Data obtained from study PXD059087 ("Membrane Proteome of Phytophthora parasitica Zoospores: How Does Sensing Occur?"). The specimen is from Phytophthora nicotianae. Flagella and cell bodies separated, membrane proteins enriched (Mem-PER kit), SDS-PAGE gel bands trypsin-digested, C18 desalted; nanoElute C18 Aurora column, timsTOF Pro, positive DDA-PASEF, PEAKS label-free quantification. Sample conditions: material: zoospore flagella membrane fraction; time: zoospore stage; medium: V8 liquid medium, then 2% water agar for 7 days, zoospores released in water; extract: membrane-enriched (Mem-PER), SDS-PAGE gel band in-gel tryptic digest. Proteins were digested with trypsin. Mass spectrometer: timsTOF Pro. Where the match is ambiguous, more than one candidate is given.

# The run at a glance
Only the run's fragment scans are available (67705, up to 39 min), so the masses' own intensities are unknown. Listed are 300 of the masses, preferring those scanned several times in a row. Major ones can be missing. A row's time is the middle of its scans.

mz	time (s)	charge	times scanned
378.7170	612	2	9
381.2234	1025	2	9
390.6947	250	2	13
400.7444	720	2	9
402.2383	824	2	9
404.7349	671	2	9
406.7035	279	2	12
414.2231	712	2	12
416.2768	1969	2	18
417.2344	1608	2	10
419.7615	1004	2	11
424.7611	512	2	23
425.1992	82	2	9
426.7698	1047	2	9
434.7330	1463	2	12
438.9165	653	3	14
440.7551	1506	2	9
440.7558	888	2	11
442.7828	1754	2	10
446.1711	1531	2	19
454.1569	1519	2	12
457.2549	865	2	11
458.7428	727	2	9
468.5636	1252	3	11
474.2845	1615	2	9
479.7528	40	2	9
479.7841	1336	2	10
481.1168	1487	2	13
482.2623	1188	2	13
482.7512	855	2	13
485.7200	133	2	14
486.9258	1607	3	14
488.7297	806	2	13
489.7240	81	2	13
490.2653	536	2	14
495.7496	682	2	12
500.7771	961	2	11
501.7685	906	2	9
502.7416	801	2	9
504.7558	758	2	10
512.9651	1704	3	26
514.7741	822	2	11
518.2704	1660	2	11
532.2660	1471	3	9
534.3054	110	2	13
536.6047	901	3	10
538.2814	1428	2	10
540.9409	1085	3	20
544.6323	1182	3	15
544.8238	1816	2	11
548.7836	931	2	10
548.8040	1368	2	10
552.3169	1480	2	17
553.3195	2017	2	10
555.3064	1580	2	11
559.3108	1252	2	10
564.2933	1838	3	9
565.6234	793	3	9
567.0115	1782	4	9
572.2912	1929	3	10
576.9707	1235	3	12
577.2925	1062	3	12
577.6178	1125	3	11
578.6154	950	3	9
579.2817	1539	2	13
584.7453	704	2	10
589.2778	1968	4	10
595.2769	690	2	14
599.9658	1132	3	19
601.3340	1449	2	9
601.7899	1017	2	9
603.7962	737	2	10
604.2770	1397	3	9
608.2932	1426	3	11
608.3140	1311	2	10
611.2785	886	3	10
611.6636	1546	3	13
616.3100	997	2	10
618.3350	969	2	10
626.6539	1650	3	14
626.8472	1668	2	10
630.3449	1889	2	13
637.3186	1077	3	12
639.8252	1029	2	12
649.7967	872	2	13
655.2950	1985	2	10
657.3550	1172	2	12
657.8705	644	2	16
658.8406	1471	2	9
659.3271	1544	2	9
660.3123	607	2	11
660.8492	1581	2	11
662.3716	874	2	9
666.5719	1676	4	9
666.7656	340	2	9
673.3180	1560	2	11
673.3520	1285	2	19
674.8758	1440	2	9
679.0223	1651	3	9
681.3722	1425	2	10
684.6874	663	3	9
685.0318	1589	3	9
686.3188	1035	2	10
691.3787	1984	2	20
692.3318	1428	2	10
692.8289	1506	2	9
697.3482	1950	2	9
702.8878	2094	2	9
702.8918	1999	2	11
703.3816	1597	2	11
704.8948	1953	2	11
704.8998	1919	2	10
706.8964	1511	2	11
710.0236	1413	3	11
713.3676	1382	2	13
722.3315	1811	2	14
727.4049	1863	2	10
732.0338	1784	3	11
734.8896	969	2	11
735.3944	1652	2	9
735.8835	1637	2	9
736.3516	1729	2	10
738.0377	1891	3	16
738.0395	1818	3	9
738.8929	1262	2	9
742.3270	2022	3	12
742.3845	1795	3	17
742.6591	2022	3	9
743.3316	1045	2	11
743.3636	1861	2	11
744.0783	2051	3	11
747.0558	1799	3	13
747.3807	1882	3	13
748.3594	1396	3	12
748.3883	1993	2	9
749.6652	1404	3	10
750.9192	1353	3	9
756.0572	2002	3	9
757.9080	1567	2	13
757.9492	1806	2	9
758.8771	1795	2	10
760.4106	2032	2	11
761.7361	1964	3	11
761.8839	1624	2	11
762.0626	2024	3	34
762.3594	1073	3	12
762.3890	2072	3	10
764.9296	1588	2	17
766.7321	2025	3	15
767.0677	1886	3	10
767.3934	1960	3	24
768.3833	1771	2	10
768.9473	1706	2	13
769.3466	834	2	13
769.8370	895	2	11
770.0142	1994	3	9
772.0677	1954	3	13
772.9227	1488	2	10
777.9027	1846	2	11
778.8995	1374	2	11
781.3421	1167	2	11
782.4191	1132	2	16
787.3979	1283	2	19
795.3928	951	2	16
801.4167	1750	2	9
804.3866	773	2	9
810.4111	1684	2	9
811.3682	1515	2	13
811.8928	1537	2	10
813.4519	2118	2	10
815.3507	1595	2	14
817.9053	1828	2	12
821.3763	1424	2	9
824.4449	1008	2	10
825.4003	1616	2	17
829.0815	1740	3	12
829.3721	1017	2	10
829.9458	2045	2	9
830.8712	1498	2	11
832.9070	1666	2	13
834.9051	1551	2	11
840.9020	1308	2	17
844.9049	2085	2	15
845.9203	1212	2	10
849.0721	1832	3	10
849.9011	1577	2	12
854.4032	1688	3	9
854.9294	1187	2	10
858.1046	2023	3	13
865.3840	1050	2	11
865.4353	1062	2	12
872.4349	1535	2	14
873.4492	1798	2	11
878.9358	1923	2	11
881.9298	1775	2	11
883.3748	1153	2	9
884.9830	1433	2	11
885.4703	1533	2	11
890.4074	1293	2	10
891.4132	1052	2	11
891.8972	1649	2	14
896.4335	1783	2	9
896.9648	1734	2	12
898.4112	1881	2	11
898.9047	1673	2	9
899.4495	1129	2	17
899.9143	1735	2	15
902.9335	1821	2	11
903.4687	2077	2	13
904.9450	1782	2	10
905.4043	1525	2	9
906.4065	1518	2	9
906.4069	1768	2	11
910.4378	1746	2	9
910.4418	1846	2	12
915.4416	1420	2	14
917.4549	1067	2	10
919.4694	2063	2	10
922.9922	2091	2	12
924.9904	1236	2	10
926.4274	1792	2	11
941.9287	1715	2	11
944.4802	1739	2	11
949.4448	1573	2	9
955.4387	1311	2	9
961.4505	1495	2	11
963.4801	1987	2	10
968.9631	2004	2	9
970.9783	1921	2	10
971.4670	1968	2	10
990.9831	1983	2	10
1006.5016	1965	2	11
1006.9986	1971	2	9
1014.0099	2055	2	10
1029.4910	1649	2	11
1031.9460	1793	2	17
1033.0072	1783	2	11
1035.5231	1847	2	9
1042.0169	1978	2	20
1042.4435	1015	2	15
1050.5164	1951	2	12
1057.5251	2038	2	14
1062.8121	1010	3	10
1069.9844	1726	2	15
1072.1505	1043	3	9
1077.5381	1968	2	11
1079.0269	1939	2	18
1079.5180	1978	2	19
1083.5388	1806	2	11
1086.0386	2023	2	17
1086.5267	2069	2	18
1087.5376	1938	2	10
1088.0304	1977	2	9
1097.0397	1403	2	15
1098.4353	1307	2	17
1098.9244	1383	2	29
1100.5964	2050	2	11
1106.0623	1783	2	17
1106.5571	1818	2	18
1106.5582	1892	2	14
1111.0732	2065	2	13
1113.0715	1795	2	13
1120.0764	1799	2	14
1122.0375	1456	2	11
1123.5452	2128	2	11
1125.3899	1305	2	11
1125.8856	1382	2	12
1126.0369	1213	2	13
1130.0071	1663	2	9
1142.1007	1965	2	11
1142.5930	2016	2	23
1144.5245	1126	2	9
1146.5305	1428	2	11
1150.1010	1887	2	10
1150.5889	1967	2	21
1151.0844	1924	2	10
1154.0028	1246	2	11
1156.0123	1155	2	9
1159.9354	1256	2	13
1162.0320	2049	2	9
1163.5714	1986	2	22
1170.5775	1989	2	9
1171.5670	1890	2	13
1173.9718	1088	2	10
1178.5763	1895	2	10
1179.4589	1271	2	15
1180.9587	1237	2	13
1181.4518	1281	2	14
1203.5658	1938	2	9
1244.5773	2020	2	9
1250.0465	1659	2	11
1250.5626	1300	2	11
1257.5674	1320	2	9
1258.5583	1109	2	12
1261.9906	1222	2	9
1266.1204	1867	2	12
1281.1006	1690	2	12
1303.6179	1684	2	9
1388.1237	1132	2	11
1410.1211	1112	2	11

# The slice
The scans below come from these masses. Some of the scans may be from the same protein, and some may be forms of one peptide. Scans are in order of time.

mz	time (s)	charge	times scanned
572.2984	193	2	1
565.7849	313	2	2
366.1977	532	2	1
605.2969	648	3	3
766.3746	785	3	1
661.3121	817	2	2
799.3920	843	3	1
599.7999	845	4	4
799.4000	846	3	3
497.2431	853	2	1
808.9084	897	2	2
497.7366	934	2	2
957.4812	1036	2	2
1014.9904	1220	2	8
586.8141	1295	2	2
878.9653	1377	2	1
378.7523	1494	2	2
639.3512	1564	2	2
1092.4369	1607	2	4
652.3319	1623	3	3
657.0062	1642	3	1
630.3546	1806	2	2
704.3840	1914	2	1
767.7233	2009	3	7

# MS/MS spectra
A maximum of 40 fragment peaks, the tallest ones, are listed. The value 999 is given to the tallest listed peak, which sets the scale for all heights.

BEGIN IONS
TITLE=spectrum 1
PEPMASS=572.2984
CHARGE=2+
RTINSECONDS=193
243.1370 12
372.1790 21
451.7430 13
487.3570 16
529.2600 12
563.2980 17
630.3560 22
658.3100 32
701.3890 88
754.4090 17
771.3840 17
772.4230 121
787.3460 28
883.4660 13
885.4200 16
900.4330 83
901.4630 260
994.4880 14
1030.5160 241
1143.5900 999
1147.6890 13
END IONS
Peaks accounted for: y5 630.3560 | y6 +A 701.3890 | y7 +A 772.4230 | y8 +E 901.4630 | y9 +E 1030.5160 | b2 +IE 243.1370 | b3 +E 372.1790 | b7 771.3840 | b8 +E 900.4330 | y7-18 754.4090 | y8-18 883.4660 | precursor-18^2 563.2980 | precursor 1143.5900
Best hit: IEEAAKEEPK [99%]
Source protein: Uncharacterized protein (L914_07959, W2NFA6)

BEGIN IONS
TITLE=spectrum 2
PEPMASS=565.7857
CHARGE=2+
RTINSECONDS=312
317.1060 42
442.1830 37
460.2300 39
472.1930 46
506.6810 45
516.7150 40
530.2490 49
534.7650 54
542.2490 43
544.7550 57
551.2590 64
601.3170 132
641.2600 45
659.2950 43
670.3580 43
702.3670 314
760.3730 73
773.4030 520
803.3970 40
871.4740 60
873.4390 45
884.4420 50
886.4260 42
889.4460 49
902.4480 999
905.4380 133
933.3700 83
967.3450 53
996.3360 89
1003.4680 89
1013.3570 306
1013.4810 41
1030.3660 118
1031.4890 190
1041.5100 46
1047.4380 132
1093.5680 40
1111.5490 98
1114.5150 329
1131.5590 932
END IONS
Peaks accounted for: y5 601.3170 | y6 +T 702.3670 | y7 +A 773.4030 | y8 +E 902.4480 | y9 +E 1031.4890 | b5 530.2490 | y8-18 884.4420 | y9-18 1013.4810
Best hit: VEEATVEEPK [99%]
Source protein: Uncharacterized protein (L914_07959, W2NFA6)

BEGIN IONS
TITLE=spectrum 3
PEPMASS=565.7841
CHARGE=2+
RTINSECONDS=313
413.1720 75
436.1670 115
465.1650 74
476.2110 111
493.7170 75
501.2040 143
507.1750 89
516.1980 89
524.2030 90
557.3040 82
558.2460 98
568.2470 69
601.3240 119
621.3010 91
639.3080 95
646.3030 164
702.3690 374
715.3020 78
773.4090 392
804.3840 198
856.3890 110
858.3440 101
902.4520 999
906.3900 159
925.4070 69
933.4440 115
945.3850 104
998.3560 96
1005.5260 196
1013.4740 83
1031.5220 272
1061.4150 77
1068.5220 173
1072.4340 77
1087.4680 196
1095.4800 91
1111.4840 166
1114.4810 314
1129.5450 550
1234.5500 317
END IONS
Same precursor as scan 2 and at about the same time. Shared peaks include that scan's y5, y6, y7 and y8.
Peaks accounted for: y5 601.3240 | y6 +T 702.3690 | y7 +A 773.4090 | y8 +E 902.4520 | y9-18 1013.4740
Best hit: VEEATVEEPK [90%]
Source protein: Uncharacterized protein (L914_07959, W2NFA6)

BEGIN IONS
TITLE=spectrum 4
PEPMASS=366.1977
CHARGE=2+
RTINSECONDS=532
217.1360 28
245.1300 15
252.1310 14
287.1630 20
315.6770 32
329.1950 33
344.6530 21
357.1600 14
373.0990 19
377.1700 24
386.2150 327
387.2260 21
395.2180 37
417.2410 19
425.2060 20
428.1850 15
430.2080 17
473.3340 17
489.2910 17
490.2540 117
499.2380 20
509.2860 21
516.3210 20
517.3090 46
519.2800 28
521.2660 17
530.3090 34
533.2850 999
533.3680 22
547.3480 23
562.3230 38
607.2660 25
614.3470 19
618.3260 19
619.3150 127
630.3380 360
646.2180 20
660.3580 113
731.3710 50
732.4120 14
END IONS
Peaks accounted for: y3 +GPR 329.1950 | y4 +G 386.2150 | y5 +F 533.2850 | y6 +P 630.3380 | y6^2 315.6770 | int PF-28 217.1360 | int PF 245.1300
Best hit: TPFGGPR [70%] / none of these [30%]
Source protein: Laminin IV type A domain-containing protein (L914_21200, W2HRU9), if the peptide is right

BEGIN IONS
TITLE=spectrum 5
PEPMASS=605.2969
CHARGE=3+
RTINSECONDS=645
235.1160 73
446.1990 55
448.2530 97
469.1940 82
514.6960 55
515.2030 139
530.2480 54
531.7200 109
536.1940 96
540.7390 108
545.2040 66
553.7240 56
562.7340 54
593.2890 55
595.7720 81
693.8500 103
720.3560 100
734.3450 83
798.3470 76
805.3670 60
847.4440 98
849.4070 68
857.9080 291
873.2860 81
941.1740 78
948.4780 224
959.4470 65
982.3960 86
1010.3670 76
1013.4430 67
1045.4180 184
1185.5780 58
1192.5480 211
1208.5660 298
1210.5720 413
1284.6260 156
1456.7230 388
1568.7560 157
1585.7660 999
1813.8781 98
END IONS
Peaks accounted for: y10 1185.5780 | y10^2 593.2890 | y11 +V 1284.6260 | y13 +AT 1456.7230 | y14 +E 1585.7660 | y15^2 +E 857.9080 | b5 530.2480 | y13-17^2 720.3560 | precursor 1813.8781
Best hit: VEEATVEEPAKEEEPK [90%]
Source protein: Uncharacterized protein (L914_07959, W2NFA6)

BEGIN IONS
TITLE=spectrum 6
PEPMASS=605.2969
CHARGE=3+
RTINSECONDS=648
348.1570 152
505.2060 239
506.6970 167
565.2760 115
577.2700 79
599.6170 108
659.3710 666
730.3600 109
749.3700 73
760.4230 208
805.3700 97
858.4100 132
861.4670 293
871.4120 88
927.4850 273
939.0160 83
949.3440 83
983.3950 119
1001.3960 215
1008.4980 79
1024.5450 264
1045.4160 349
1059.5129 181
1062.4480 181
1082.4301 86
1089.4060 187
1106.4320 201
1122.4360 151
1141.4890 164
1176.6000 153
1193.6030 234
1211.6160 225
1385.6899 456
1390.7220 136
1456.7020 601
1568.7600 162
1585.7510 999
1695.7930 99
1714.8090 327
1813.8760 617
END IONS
Peaks accounted for: y8 927.4850 | y12 1385.6899 | y13 +A 1456.7020 | y14 +E 1585.7510 | y15 +E 1714.8090 | y14-17 1568.7600 | precursor-17^3 599.6170 | precursor 1813.8760
Best hit: VEEATVEEPAKEEEPK [90%]
Source protein: Uncharacterized protein (L914_07959, W2NFA6)

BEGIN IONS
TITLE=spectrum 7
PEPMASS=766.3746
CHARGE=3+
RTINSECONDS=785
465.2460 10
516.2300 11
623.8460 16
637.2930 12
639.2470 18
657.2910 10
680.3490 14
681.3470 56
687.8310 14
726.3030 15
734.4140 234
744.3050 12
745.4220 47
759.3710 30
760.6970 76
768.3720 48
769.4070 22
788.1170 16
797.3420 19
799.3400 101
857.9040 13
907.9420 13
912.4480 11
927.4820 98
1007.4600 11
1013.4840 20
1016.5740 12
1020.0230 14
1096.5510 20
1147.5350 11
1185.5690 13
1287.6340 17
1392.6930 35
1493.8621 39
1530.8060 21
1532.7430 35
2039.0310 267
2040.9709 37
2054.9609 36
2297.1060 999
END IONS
Compared with scan 5, this peptide measures about 483.23 Da heavier. Shared peaks include that scan's y10 and y15^2. Moved by the same mass: that scan's b5 to 1013.4840 (b9 here).
Peaks accounted for: y8 927.4820 | y10 +EE 1185.5690 | y15^2 857.9040 | y18 +PKV 2039.0310 | y18^2 1020.0230 | y18^3 680.3490 | b9 1013.4840 | precursor-17^3 760.6970 | precursor 2297.1060 | int KEEE 516.2300
Best hit: EEPKVEEATVEEPAKEEEPK [90%]
Source protein: Uncharacterized protein (L914_07959, W2NFA6)

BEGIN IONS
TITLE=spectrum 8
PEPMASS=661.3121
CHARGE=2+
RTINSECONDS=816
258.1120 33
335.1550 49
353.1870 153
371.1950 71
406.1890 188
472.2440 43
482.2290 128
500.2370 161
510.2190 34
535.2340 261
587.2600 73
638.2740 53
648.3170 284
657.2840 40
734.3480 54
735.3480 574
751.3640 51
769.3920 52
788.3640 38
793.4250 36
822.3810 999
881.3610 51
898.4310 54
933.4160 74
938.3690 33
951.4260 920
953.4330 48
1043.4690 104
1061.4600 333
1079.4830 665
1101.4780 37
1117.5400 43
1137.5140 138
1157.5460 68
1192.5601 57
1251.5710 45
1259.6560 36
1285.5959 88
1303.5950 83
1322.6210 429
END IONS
Peaks accounted for: -
Best hit: no peptide assigned

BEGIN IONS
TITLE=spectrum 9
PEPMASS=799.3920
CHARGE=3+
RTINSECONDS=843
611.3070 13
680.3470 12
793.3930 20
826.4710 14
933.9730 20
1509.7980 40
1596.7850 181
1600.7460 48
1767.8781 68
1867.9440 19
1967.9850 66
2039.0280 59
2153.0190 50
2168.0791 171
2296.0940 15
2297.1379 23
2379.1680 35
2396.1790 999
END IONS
Against scan 5, the neutral mass is about 582.29 Da heavier. Shifted by that mass: scan 5's y10 to 1767.8781 (y15 here), y13 to 2039.0280 (y18 here), y14 to 2168.0791 (y19 here).
Peaks accounted for: y7 826.4710 | y13 1509.7980 | y15 +EE 1767.8781 | y16^2 +V 933.9730 | y17 +T 1967.9850 | y18 +A 2039.0280 | y18^3 680.3470 | y19 +E 2168.0791 | y20 +E 2297.1379 | b19 2153.0190 | b6-18 611.3070 | precursor-18^3 793.3930 | precursor 2396.1790
Best hit: VEEATVEEPAKEEEPKVEEPK [90%]
Source protein: Uncharacterized protein (L914_07959, W2NFA6)

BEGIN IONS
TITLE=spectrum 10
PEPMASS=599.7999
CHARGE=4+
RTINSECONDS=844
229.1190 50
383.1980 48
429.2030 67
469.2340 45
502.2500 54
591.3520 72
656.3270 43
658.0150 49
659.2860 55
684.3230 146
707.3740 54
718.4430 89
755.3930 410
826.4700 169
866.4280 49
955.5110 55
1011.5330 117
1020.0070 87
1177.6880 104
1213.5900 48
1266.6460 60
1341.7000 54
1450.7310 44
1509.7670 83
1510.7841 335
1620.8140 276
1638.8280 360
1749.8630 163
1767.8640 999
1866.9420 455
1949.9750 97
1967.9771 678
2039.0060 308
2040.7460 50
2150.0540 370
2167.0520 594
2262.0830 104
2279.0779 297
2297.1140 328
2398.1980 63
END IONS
The same neutral mass as scan 9, in a different charge state and at about the same time. Recurring here: scan 9's y7, y13, y15, y17, y18 and y20.
Peaks accounted for: y4 502.2500 | y7 +PKV 826.4700 | y8 +E 955.5110 | y10 +EE 1213.5900 | y11 +K 1341.7000 | y13 +PA 1509.7670 | y13^2 755.3930 | y14 +E 1638.8280 | y15 +E 1767.8640 | y16 +V 1866.9420 | y17 +T 1967.9771 | y18 +A 2039.0060 | y18^2 1020.0070 | y20 +EE 2297.1140 | b2 +VE 229.1190 | b4 +EA 429.2030 | y14-18 1620.8140 | y15-18 1749.8630 | y17-18 1949.9750 | y19-18 2150.0540 | y20-18 2279.0779 | int PAKEEE 684.3230
Best hit: VEEATVEEPAKEEEPKVEEPK [99%]
Source protein: Uncharacterized protein (L914_07959, W2NFA6)

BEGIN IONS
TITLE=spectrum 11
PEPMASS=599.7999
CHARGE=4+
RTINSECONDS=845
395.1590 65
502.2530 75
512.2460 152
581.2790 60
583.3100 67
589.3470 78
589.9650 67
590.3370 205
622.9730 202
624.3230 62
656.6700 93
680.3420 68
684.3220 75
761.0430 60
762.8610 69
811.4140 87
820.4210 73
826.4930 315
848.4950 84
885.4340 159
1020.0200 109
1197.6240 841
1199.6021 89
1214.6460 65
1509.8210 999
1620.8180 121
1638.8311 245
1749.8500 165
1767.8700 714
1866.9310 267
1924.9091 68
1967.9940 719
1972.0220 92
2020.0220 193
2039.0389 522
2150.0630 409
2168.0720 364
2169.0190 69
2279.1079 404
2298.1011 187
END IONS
Same precursor as scan 10 and at about the same time. The peaks in common include that scan's y4, y14, y15, y16, y17, y18 and y18^2.
Peaks accounted for: y4 502.2530 | y14 1638.8311 | y15 +E 1767.8700 | y15^3 589.9650 | y16 +V 1866.9310 | y17 +T 1967.9940 | y17^3 656.6700 | y18 +A 2039.0389 | y18^2 1020.0200 | y18^3 680.3420 | y19 +E 2168.0720 | y5-18 583.3100 | y14-18 1620.8180 | y14-17^2 811.4140 | y15-18 1749.8500 | y19-18 2150.0630 | y20-18 2279.1079 | b5-18 512.2460 | int PAKEEE 684.3220
Best hit: VEEATVEEPAKEEEPKVEEPK [90%]
Source protein: Uncharacterized protein (L914_07959, W2NFA6)

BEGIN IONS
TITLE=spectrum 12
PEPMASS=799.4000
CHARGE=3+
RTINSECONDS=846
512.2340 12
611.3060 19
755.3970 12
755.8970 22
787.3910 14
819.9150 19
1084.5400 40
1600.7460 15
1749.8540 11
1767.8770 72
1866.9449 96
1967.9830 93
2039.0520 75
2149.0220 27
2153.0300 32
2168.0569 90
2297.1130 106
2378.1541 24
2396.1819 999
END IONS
Same neutral mass as scan 10, in a different charge state and at about the same time. Recurring here: that scan's y13^2, y15, y16, y17 and y20.
Peaks accounted for: y9 1084.5400 | y13^2 755.3970 | y14^2 +E 819.9150 | y15 +E 1767.8770 | y16 +V 1866.9449 | y17 +T 1967.9830 | y18 +A 2039.0520 | y19 +E 2168.0569 | y20 +E 2297.1130 | b19 2153.0300 | y15-18 1749.8540 | b5-18 512.2340 | b6-18 611.3060 | precursor 2396.1819 | y13^2+i 755.8970
Best hit: VEEATVEEPAKEEEPKVEEPK [99%]
Source protein: Uncharacterized protein (L914_07959, W2NFA6)

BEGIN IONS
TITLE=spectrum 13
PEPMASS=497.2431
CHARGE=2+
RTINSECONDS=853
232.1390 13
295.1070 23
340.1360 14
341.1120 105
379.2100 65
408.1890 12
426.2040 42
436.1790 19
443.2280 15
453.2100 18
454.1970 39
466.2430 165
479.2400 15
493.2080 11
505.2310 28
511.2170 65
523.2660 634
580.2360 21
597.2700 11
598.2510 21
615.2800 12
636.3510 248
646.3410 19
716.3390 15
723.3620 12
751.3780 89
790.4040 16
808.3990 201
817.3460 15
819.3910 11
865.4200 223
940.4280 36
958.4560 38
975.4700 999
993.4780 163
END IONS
Peaks accounted for: y2 +GR 232.1390 | y3 +F 379.2100 | y4 +S 466.2430 | y5 +G 523.2660 | y6 +L 636.3510 | y7 +D 751.3780 | y8 +G 808.3990 | y9 +G 865.4200 | b7 615.2800 | b4-17 341.1120 | b5-18 453.2100 | b5-17 454.1970 | b6-17 511.2170 | b7-18 597.2700 | b7-17 598.2510 | precursor 993.4780
Best hit: QGGDLGSFGR [99%]
Source protein: Peptidyl-prolyl cis-trans isomerase (L914_10461, W2N6T0)

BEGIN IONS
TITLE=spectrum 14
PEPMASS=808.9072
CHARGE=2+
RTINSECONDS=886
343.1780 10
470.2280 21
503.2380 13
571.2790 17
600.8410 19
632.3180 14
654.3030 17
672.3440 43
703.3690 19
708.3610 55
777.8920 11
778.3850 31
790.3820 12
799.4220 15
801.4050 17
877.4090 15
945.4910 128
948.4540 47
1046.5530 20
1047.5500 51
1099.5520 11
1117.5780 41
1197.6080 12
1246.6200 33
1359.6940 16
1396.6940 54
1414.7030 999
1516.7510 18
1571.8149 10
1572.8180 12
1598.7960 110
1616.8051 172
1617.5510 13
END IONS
Peaks accounted for: y9 945.4910 | y10 +T 1046.5530 | y11 +A 1117.5780 | y12 +E 1246.6200 | y14 +PA 1414.7030 | b6 571.2790 | y11-18 1099.5520 | y14-18 1396.6940 | b7-18 654.3030 | precursor 1616.8051 | int PAEAT 470.2280
Best hit: TTPAEATPEVAATETK [90%]
Source protein: Uncharacterized protein (L914_07959, W2NFA6)

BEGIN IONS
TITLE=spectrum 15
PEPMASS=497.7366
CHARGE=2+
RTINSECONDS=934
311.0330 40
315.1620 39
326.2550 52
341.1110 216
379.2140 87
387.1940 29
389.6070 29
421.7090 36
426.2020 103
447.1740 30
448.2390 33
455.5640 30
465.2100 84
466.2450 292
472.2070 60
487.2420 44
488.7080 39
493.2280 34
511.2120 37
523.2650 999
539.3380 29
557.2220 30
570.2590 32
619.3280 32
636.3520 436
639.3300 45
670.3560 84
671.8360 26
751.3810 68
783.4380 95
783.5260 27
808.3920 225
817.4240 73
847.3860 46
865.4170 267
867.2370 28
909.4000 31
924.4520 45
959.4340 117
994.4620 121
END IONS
Compared with scan 13, the neutral mass is about 0.99 Da heavier. Shared peaks include that scan's y3, y4, y5, y6, y7, y8 and y9.
Peaks accounted for: y3 +FGR 379.2140 | y4 +S 466.2450 | y5 +G 523.2650 | y6 +L 636.3520 | y7 +D 751.3810 | y8 +G 808.3920 | y9 +G 865.4170 | b5 472.2070 | y4-18 448.2390 | y6-17 619.3280 | b4-18 341.1110 | b6-18 511.2120 | precursor 994.4620
Best hit: Q[Deamidated]GGDLGSFGR [98%]
Source protein: Peptidyl-prolyl cis-trans isomerase (L914_10461, W2N6T0)

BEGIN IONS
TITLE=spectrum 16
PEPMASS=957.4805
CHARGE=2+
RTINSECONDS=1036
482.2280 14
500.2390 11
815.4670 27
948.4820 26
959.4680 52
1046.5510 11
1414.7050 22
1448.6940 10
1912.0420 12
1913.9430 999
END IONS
Peaks accounted for: y10 1046.5510 | y14 1414.7050 | b5 500.2390 | b5-18 482.2280 | precursor-18^2 948.4820 | precursor 1913.9430
Best hit: PAETTPAEATPEVAATETK [60%] / none of these [40%]
Source protein: Uncharacterized protein (L914_07959, W2NFA6), if the peptide is right

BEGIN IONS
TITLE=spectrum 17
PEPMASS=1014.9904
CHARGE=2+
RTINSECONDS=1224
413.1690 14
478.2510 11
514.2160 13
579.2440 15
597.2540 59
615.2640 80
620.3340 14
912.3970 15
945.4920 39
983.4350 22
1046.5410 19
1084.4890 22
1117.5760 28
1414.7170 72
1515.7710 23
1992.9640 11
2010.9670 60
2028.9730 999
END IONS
Against scan 14, this peptide measures about 412.17 Da heavier. Shared peaks include scan 14's y9, y10, y11 and y14. Moved by the same mass: that scan's b6 to 983.4350 (b10 here).
Peaks accounted for: y4 478.2510 | y9 945.4920 | y10 +T 1046.5410 | y11 +A 1117.5760 | y14 +PAE 1414.7170 | y15 +T 1515.7710 | b4 413.1690 | b5 +T 514.2160 | b6 +T 615.2640 | b9 +PAE 912.3970 | b10 +A 983.4350 | b11 +T 1084.4890 | b6-18 597.2540 | precursor 2028.9730
Best hit: DPAETTPAEATPEVAATETK [90%]
Source protein: Uncharacterized protein (L914_07959, W2NFA6)

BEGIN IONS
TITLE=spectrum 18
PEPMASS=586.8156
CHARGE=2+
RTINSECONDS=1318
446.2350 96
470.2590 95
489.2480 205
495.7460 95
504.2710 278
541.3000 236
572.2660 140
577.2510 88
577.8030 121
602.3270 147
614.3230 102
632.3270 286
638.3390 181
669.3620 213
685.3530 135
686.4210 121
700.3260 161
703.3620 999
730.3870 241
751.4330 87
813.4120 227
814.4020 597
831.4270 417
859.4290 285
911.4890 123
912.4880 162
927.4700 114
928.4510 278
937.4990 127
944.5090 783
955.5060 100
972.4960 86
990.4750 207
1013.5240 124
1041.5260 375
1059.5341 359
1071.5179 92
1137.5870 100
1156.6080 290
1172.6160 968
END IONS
Peaks accounted for: y4 504.2710 | y5 +Q 632.3270 | y6 +A 703.3620 | y7 +Q 831.4270 | y8 +L 944.5090 | y9 +D 1059.5341 | b4 470.2590 | b5 +A 541.3000 | b6 +Q 669.3620 | b8 +KD 912.4880 | b9 +E 1041.5260 | y5-18 614.3230 | y6-18 685.3530 | y7-18 813.4120 | y7-17 814.4020 | y8-17 927.4700 | a9 1013.5240 | precursor-18^2 577.8030 | precursor 1172.6160
Best hit: LDLQAQKDEL [99%]
Source protein: Uncharacterized protein (AM587_10013829, W2L480)

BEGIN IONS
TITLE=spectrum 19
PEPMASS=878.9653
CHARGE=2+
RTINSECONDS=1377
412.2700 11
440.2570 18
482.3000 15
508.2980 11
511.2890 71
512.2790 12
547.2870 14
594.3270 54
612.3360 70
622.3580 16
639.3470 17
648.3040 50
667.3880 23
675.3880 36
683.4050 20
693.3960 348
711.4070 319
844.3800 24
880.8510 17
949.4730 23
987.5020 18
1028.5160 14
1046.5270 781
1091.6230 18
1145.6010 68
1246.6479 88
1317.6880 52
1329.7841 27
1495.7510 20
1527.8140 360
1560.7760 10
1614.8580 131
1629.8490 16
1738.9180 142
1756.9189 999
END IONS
Peaks accounted for: y6 648.3040 | y9 +TTV 949.4730 | y10 +P 1046.5270 | y11 +V 1145.6010 | y12 +T 1246.6479 | y13 +A 1317.6880 | y15 +PI 1527.8140 | y16 +S 1614.8580 | b5 440.2570 | b6 +A 511.2890 | b7 +T 612.3360 | b8 +V 711.4070 | y10-18 1028.5160 | b7-18 594.3270 | b8-18 693.3960 | b12-18 1091.6230 | precursor 1756.9189 | int PIATV 482.3000
Best hit: AASPIATVPTTVTGSNNR [90%]
Source protein: Laminin IV type A domain-containing protein (L914_21200, W2HRU9)

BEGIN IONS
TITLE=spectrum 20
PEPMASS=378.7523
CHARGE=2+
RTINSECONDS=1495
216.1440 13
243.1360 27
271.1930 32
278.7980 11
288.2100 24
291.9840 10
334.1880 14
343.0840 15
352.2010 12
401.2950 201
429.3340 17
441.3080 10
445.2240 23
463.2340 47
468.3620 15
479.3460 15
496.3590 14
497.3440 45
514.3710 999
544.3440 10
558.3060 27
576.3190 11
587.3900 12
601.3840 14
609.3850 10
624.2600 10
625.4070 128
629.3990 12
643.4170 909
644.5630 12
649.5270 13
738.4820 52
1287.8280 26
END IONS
Peaks accounted for: -
Best hit: no confident match

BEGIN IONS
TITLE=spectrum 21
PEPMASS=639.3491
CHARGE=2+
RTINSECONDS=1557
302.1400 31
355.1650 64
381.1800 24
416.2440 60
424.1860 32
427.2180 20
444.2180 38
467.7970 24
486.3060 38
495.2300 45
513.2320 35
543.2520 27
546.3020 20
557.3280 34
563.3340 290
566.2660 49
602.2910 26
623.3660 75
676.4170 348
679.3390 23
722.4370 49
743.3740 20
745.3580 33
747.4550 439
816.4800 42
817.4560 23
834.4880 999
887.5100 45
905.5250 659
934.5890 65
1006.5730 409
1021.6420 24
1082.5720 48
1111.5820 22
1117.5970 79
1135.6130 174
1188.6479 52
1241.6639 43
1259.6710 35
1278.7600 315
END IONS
Peaks accounted for: y4 563.3340 | y5 +I 676.4170 | y6 +A 747.4550 | y7 +S 834.4880 | y8 +A 905.5250 | y9 +T 1006.5730 | y10 +E 1135.6130 | y4-17 546.3020 | y7-18 816.4800 | y7-17 817.4560 | y8-18 887.5100 | y10-18 1117.5970 | y11-18 1188.6479 | b4-18 355.1650 | b6-18 513.2320
Best hit: AAETASAIFLQR [99%]
Source protein: Uncharacterized protein (AM587_10013829, W2L480)

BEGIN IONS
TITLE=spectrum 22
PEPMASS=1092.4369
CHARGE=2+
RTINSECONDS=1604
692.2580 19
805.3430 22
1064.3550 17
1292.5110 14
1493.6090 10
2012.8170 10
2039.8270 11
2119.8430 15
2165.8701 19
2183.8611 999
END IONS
Peaks accounted for: y11 1292.5110 | y18 2039.8270 | b7 692.2580 | b8 +L 805.3430 | precursor 2183.8611
Best hit: SGM[Oxidation]GDEVLSDLDDDDADQDR [60%] / none of these [40%]
Source protein: Peptidyl-prolyl cis-trans isomerase (L914_10461, W2N6T0), if the peptide is right

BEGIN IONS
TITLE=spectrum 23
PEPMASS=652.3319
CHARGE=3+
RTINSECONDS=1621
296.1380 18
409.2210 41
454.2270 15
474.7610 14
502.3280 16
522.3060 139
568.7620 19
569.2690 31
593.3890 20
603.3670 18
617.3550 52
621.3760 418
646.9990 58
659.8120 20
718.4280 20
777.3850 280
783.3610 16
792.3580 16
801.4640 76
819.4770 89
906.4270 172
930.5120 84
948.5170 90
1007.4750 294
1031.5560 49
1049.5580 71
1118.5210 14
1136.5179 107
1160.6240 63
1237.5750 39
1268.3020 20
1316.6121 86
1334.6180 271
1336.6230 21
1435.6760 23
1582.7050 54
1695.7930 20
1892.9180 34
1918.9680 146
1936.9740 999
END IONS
Peaks accounted for: y4 502.3280 | y5 +D 617.3550 | y6 +C[Carbamidomethyl] 777.3850 | y7 +E 906.4270 | y8 +T 1007.4750 | y9 +E 1136.5179 | y9^2 568.7620 | y10 +T 1237.5750 | y11 +P 1334.6180 | b3 +ASH 296.1380 | b4 +I 409.2210 | b5 +L 522.3060 | b6 +V 621.3760 | b7 +P 718.4280 | b8 +T 819.4770 | b9 +E 948.5170 | b9^2 474.7610 | b10 +T 1049.5580 | b14 1582.7050 | b15 +I 1695.7930 | y11-18 1316.6121 | b6-18 603.3670 | b8-18 801.4640 | b9-18 930.5120 | b10-18 1031.5560
Best hit: ASHILVPTETEC[Carbamidomethyl]DEILK [99%]
Source protein: Peptidyl-prolyl cis-trans isomerase (L914_10461, W2N6T0)

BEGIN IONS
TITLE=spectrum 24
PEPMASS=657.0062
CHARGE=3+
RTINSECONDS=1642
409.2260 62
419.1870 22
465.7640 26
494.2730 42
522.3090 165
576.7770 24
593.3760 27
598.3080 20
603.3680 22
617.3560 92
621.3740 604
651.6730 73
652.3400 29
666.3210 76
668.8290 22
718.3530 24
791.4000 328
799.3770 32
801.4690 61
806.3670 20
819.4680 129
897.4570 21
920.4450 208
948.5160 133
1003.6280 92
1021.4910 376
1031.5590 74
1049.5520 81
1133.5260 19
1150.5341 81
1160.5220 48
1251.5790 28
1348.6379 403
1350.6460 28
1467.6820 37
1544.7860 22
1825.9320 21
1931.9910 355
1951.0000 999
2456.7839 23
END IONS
Compared with scan 23, the neutral mass is about 14.02 Da heavier. Recurring here: that scan's b4, b5, b6, b8, b9, b10 and y5. Shifted by that mass: scan 23's y6 to 791.4000, y7 to 920.4450, y8 to 1021.4910, y9 to 1150.5341, y10 to 1251.5790.
Peaks accounted for: y5 617.3560 | y6 +C[Propionamide] 791.4000 | y7 +E 920.4450 | y8 +T 1021.4910 | y9 +E 1150.5341 | y10 +T 1251.5790 | y11 +P 1348.6379 | b4 409.2260 | b5 +L 522.3090 | b6 +V 621.3740 | b8 +PT 819.4680 | b9 +E 948.5160 | b10 +T 1049.5520 | b13 +EC[Propionamide]D 1467.6820 | y15-17^2 897.4570 | b6-18 603.3680 | b8-18 801.4690 | b9-18^2 465.7640 | b10-18 1031.5590 | a6 593.3760
Best hit: ASHILVPTETEC[Propionamide]DEILK [90%]
Source protein: Peptidyl-prolyl cis-trans isomerase (L914_10461, W2N6T0)

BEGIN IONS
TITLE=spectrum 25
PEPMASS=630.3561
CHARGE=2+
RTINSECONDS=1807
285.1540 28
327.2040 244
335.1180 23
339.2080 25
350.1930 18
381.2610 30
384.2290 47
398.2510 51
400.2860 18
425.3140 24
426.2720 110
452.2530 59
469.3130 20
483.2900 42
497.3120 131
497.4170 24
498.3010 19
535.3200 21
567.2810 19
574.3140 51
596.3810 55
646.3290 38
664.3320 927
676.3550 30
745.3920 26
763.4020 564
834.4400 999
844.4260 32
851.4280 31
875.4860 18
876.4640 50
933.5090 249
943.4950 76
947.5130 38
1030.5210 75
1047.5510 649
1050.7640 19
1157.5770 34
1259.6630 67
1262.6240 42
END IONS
Peaks accounted for: -
Best hit: no reliable match

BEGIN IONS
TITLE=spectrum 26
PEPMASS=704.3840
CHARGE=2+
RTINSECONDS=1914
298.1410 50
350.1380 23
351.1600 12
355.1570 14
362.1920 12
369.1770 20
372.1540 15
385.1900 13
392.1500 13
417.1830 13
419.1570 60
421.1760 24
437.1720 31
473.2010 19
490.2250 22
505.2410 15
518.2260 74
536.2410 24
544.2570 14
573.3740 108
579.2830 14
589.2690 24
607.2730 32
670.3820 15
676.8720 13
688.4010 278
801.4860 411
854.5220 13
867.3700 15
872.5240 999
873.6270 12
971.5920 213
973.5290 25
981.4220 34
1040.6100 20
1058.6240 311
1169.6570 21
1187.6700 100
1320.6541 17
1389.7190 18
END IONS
Peaks accounted for: y5 573.3740 | y6 +D 688.4010 | y7 +L 801.4860 | y8 +A 872.5240 | y9 +V 971.5920 | y10 +S 1058.6240 | y11 +E 1187.6700 | b3 +GYE 350.1380 | b4 +S 437.1720 | b5 +V 536.2410 | b6 +A 607.2730 | y10-18 1040.6100 | y11-18 1169.6570 | b4-18 419.1570 | b5-18 518.2260 | b6-18 589.2690 | a6 579.2830
Best hit: GYESVALDSVVLR [99%]
Source protein: Laminin IV type A domain-containing protein (L914_21200, W2HRU9)

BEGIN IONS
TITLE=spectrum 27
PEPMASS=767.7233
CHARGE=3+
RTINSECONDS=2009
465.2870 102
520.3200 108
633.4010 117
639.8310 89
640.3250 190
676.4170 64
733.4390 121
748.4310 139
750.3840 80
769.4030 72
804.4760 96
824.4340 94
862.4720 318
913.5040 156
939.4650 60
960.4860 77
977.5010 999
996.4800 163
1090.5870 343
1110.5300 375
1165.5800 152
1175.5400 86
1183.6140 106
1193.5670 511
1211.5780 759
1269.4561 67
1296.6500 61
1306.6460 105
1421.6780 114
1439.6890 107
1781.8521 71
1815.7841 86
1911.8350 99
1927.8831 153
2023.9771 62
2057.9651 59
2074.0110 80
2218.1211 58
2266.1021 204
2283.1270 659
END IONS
Peaks accounted for: -
Best hit: unidentified
Several fragments fit a peptide of similar m/z: IITHPNFNGNTLDNDIM[Oxidation]LIK (3+), giving y4 520.3200 | y5 633.4010 | y6 748.4310 | y7 862.4720 | y8 977.5010 | y9 1090.5870

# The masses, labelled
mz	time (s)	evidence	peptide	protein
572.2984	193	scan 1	IEEAAKEEPK	Uncharacterized protein (W2NFA6)
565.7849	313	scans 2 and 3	VEEATVEEPK	Uncharacterized protein (W2NFA6)
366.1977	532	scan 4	TPFGGPR (uncertain)	Laminin IV type A domain-containing protein (W2HRU9), if the peptide is right
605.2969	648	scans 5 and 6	VEEATVEEPAKEEEPK	Uncharacterized protein (W2NFA6)
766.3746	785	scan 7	EEPKVEEATVEEPAKEEEPK	Uncharacterized protein (W2NFA6)
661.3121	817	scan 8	unlabelled	-
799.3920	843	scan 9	VEEATVEEPAKEEEPKVEEPK	Uncharacterized protein (W2NFA6)
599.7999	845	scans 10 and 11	VEEATVEEPAKEEEPKVEEPK	Uncharacterized protein (W2NFA6)
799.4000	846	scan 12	VEEATVEEPAKEEEPKVEEPK	Uncharacterized protein (W2NFA6)
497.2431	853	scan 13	QGGDLGSFGR	Peptidyl-prolyl cis-trans isomerase (W2N6T0)
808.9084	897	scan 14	TTPAEATPEVAATETK	Uncharacterized protein (W2NFA6)
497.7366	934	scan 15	Q[Deamidated]GGDLGSFGR	Peptidyl-prolyl cis-trans isomerase (W2N6T0)
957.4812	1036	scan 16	PAETTPAEATPEVAATETK (uncertain)	Uncharacterized protein (W2NFA6), if the peptide is right
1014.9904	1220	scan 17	DPAETTPAEATPEVAATETK	Uncharacterized protein (W2NFA6)
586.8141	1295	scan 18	LDLQAQKDEL	Uncharacterized protein (W2L480)
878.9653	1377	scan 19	AASPIATVPTTVTGSNNR	Laminin IV type A domain-containing protein (W2HRU9)
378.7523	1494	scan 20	unlabelled	-
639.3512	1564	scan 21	AAETASAIFLQR	Uncharacterized protein (W2L480)
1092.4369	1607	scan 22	SGM[Oxidation]GDEVLSDLDDDDADQDR (uncertain)	Peptidyl-prolyl cis-trans isomerase (W2N6T0), if the peptide is right
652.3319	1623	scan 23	ASHILVPTETEC[Carbamidomethyl]DEILK	Peptidyl-prolyl cis-trans isomerase (W2N6T0)
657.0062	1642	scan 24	ASHILVPTETEC[Propionamide]DEILK	Peptidyl-prolyl cis-trans isomerase (W2N6T0)
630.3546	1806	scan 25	unlabelled	-
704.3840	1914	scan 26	GYESVALDSVVLR	Laminin IV type A domain-containing protein (W2HRU9)
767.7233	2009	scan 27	unlabelled	-

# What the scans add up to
- Scans 1, 2, 3, 5, 6, 7, 9, 10, 11, 12, 14 and 17: 7 peptides of Uncharacterized protein (L914_07959, W2NFA6). These scans cover residues 11-30, 120-139 and 156-180 of its 196 residues. Scan 16 may belong here too.
- Scans 13, 15, 23 and 24: 2 peptides of Peptidyl-prolyl cis-trans isomerase (L914_10461, W2N6T0). These scans cover residues 38-54 and 81-90 of its 148 residues. Scan 22 may belong here too.
- Scans 18 and 21: 2 peptides of Uncharacterized protein (AM587_10013829, W2L480). These scans cover residues 254-265 and 330-339 of its 339 residues.
- Scans 19 and 26: 2 peptides of Laminin IV type A domain-containing protein (L914_21200, W2HRU9). These scans cover residues 91-108 and 337-349 of its 363 residues. Scan 4 may belong here too.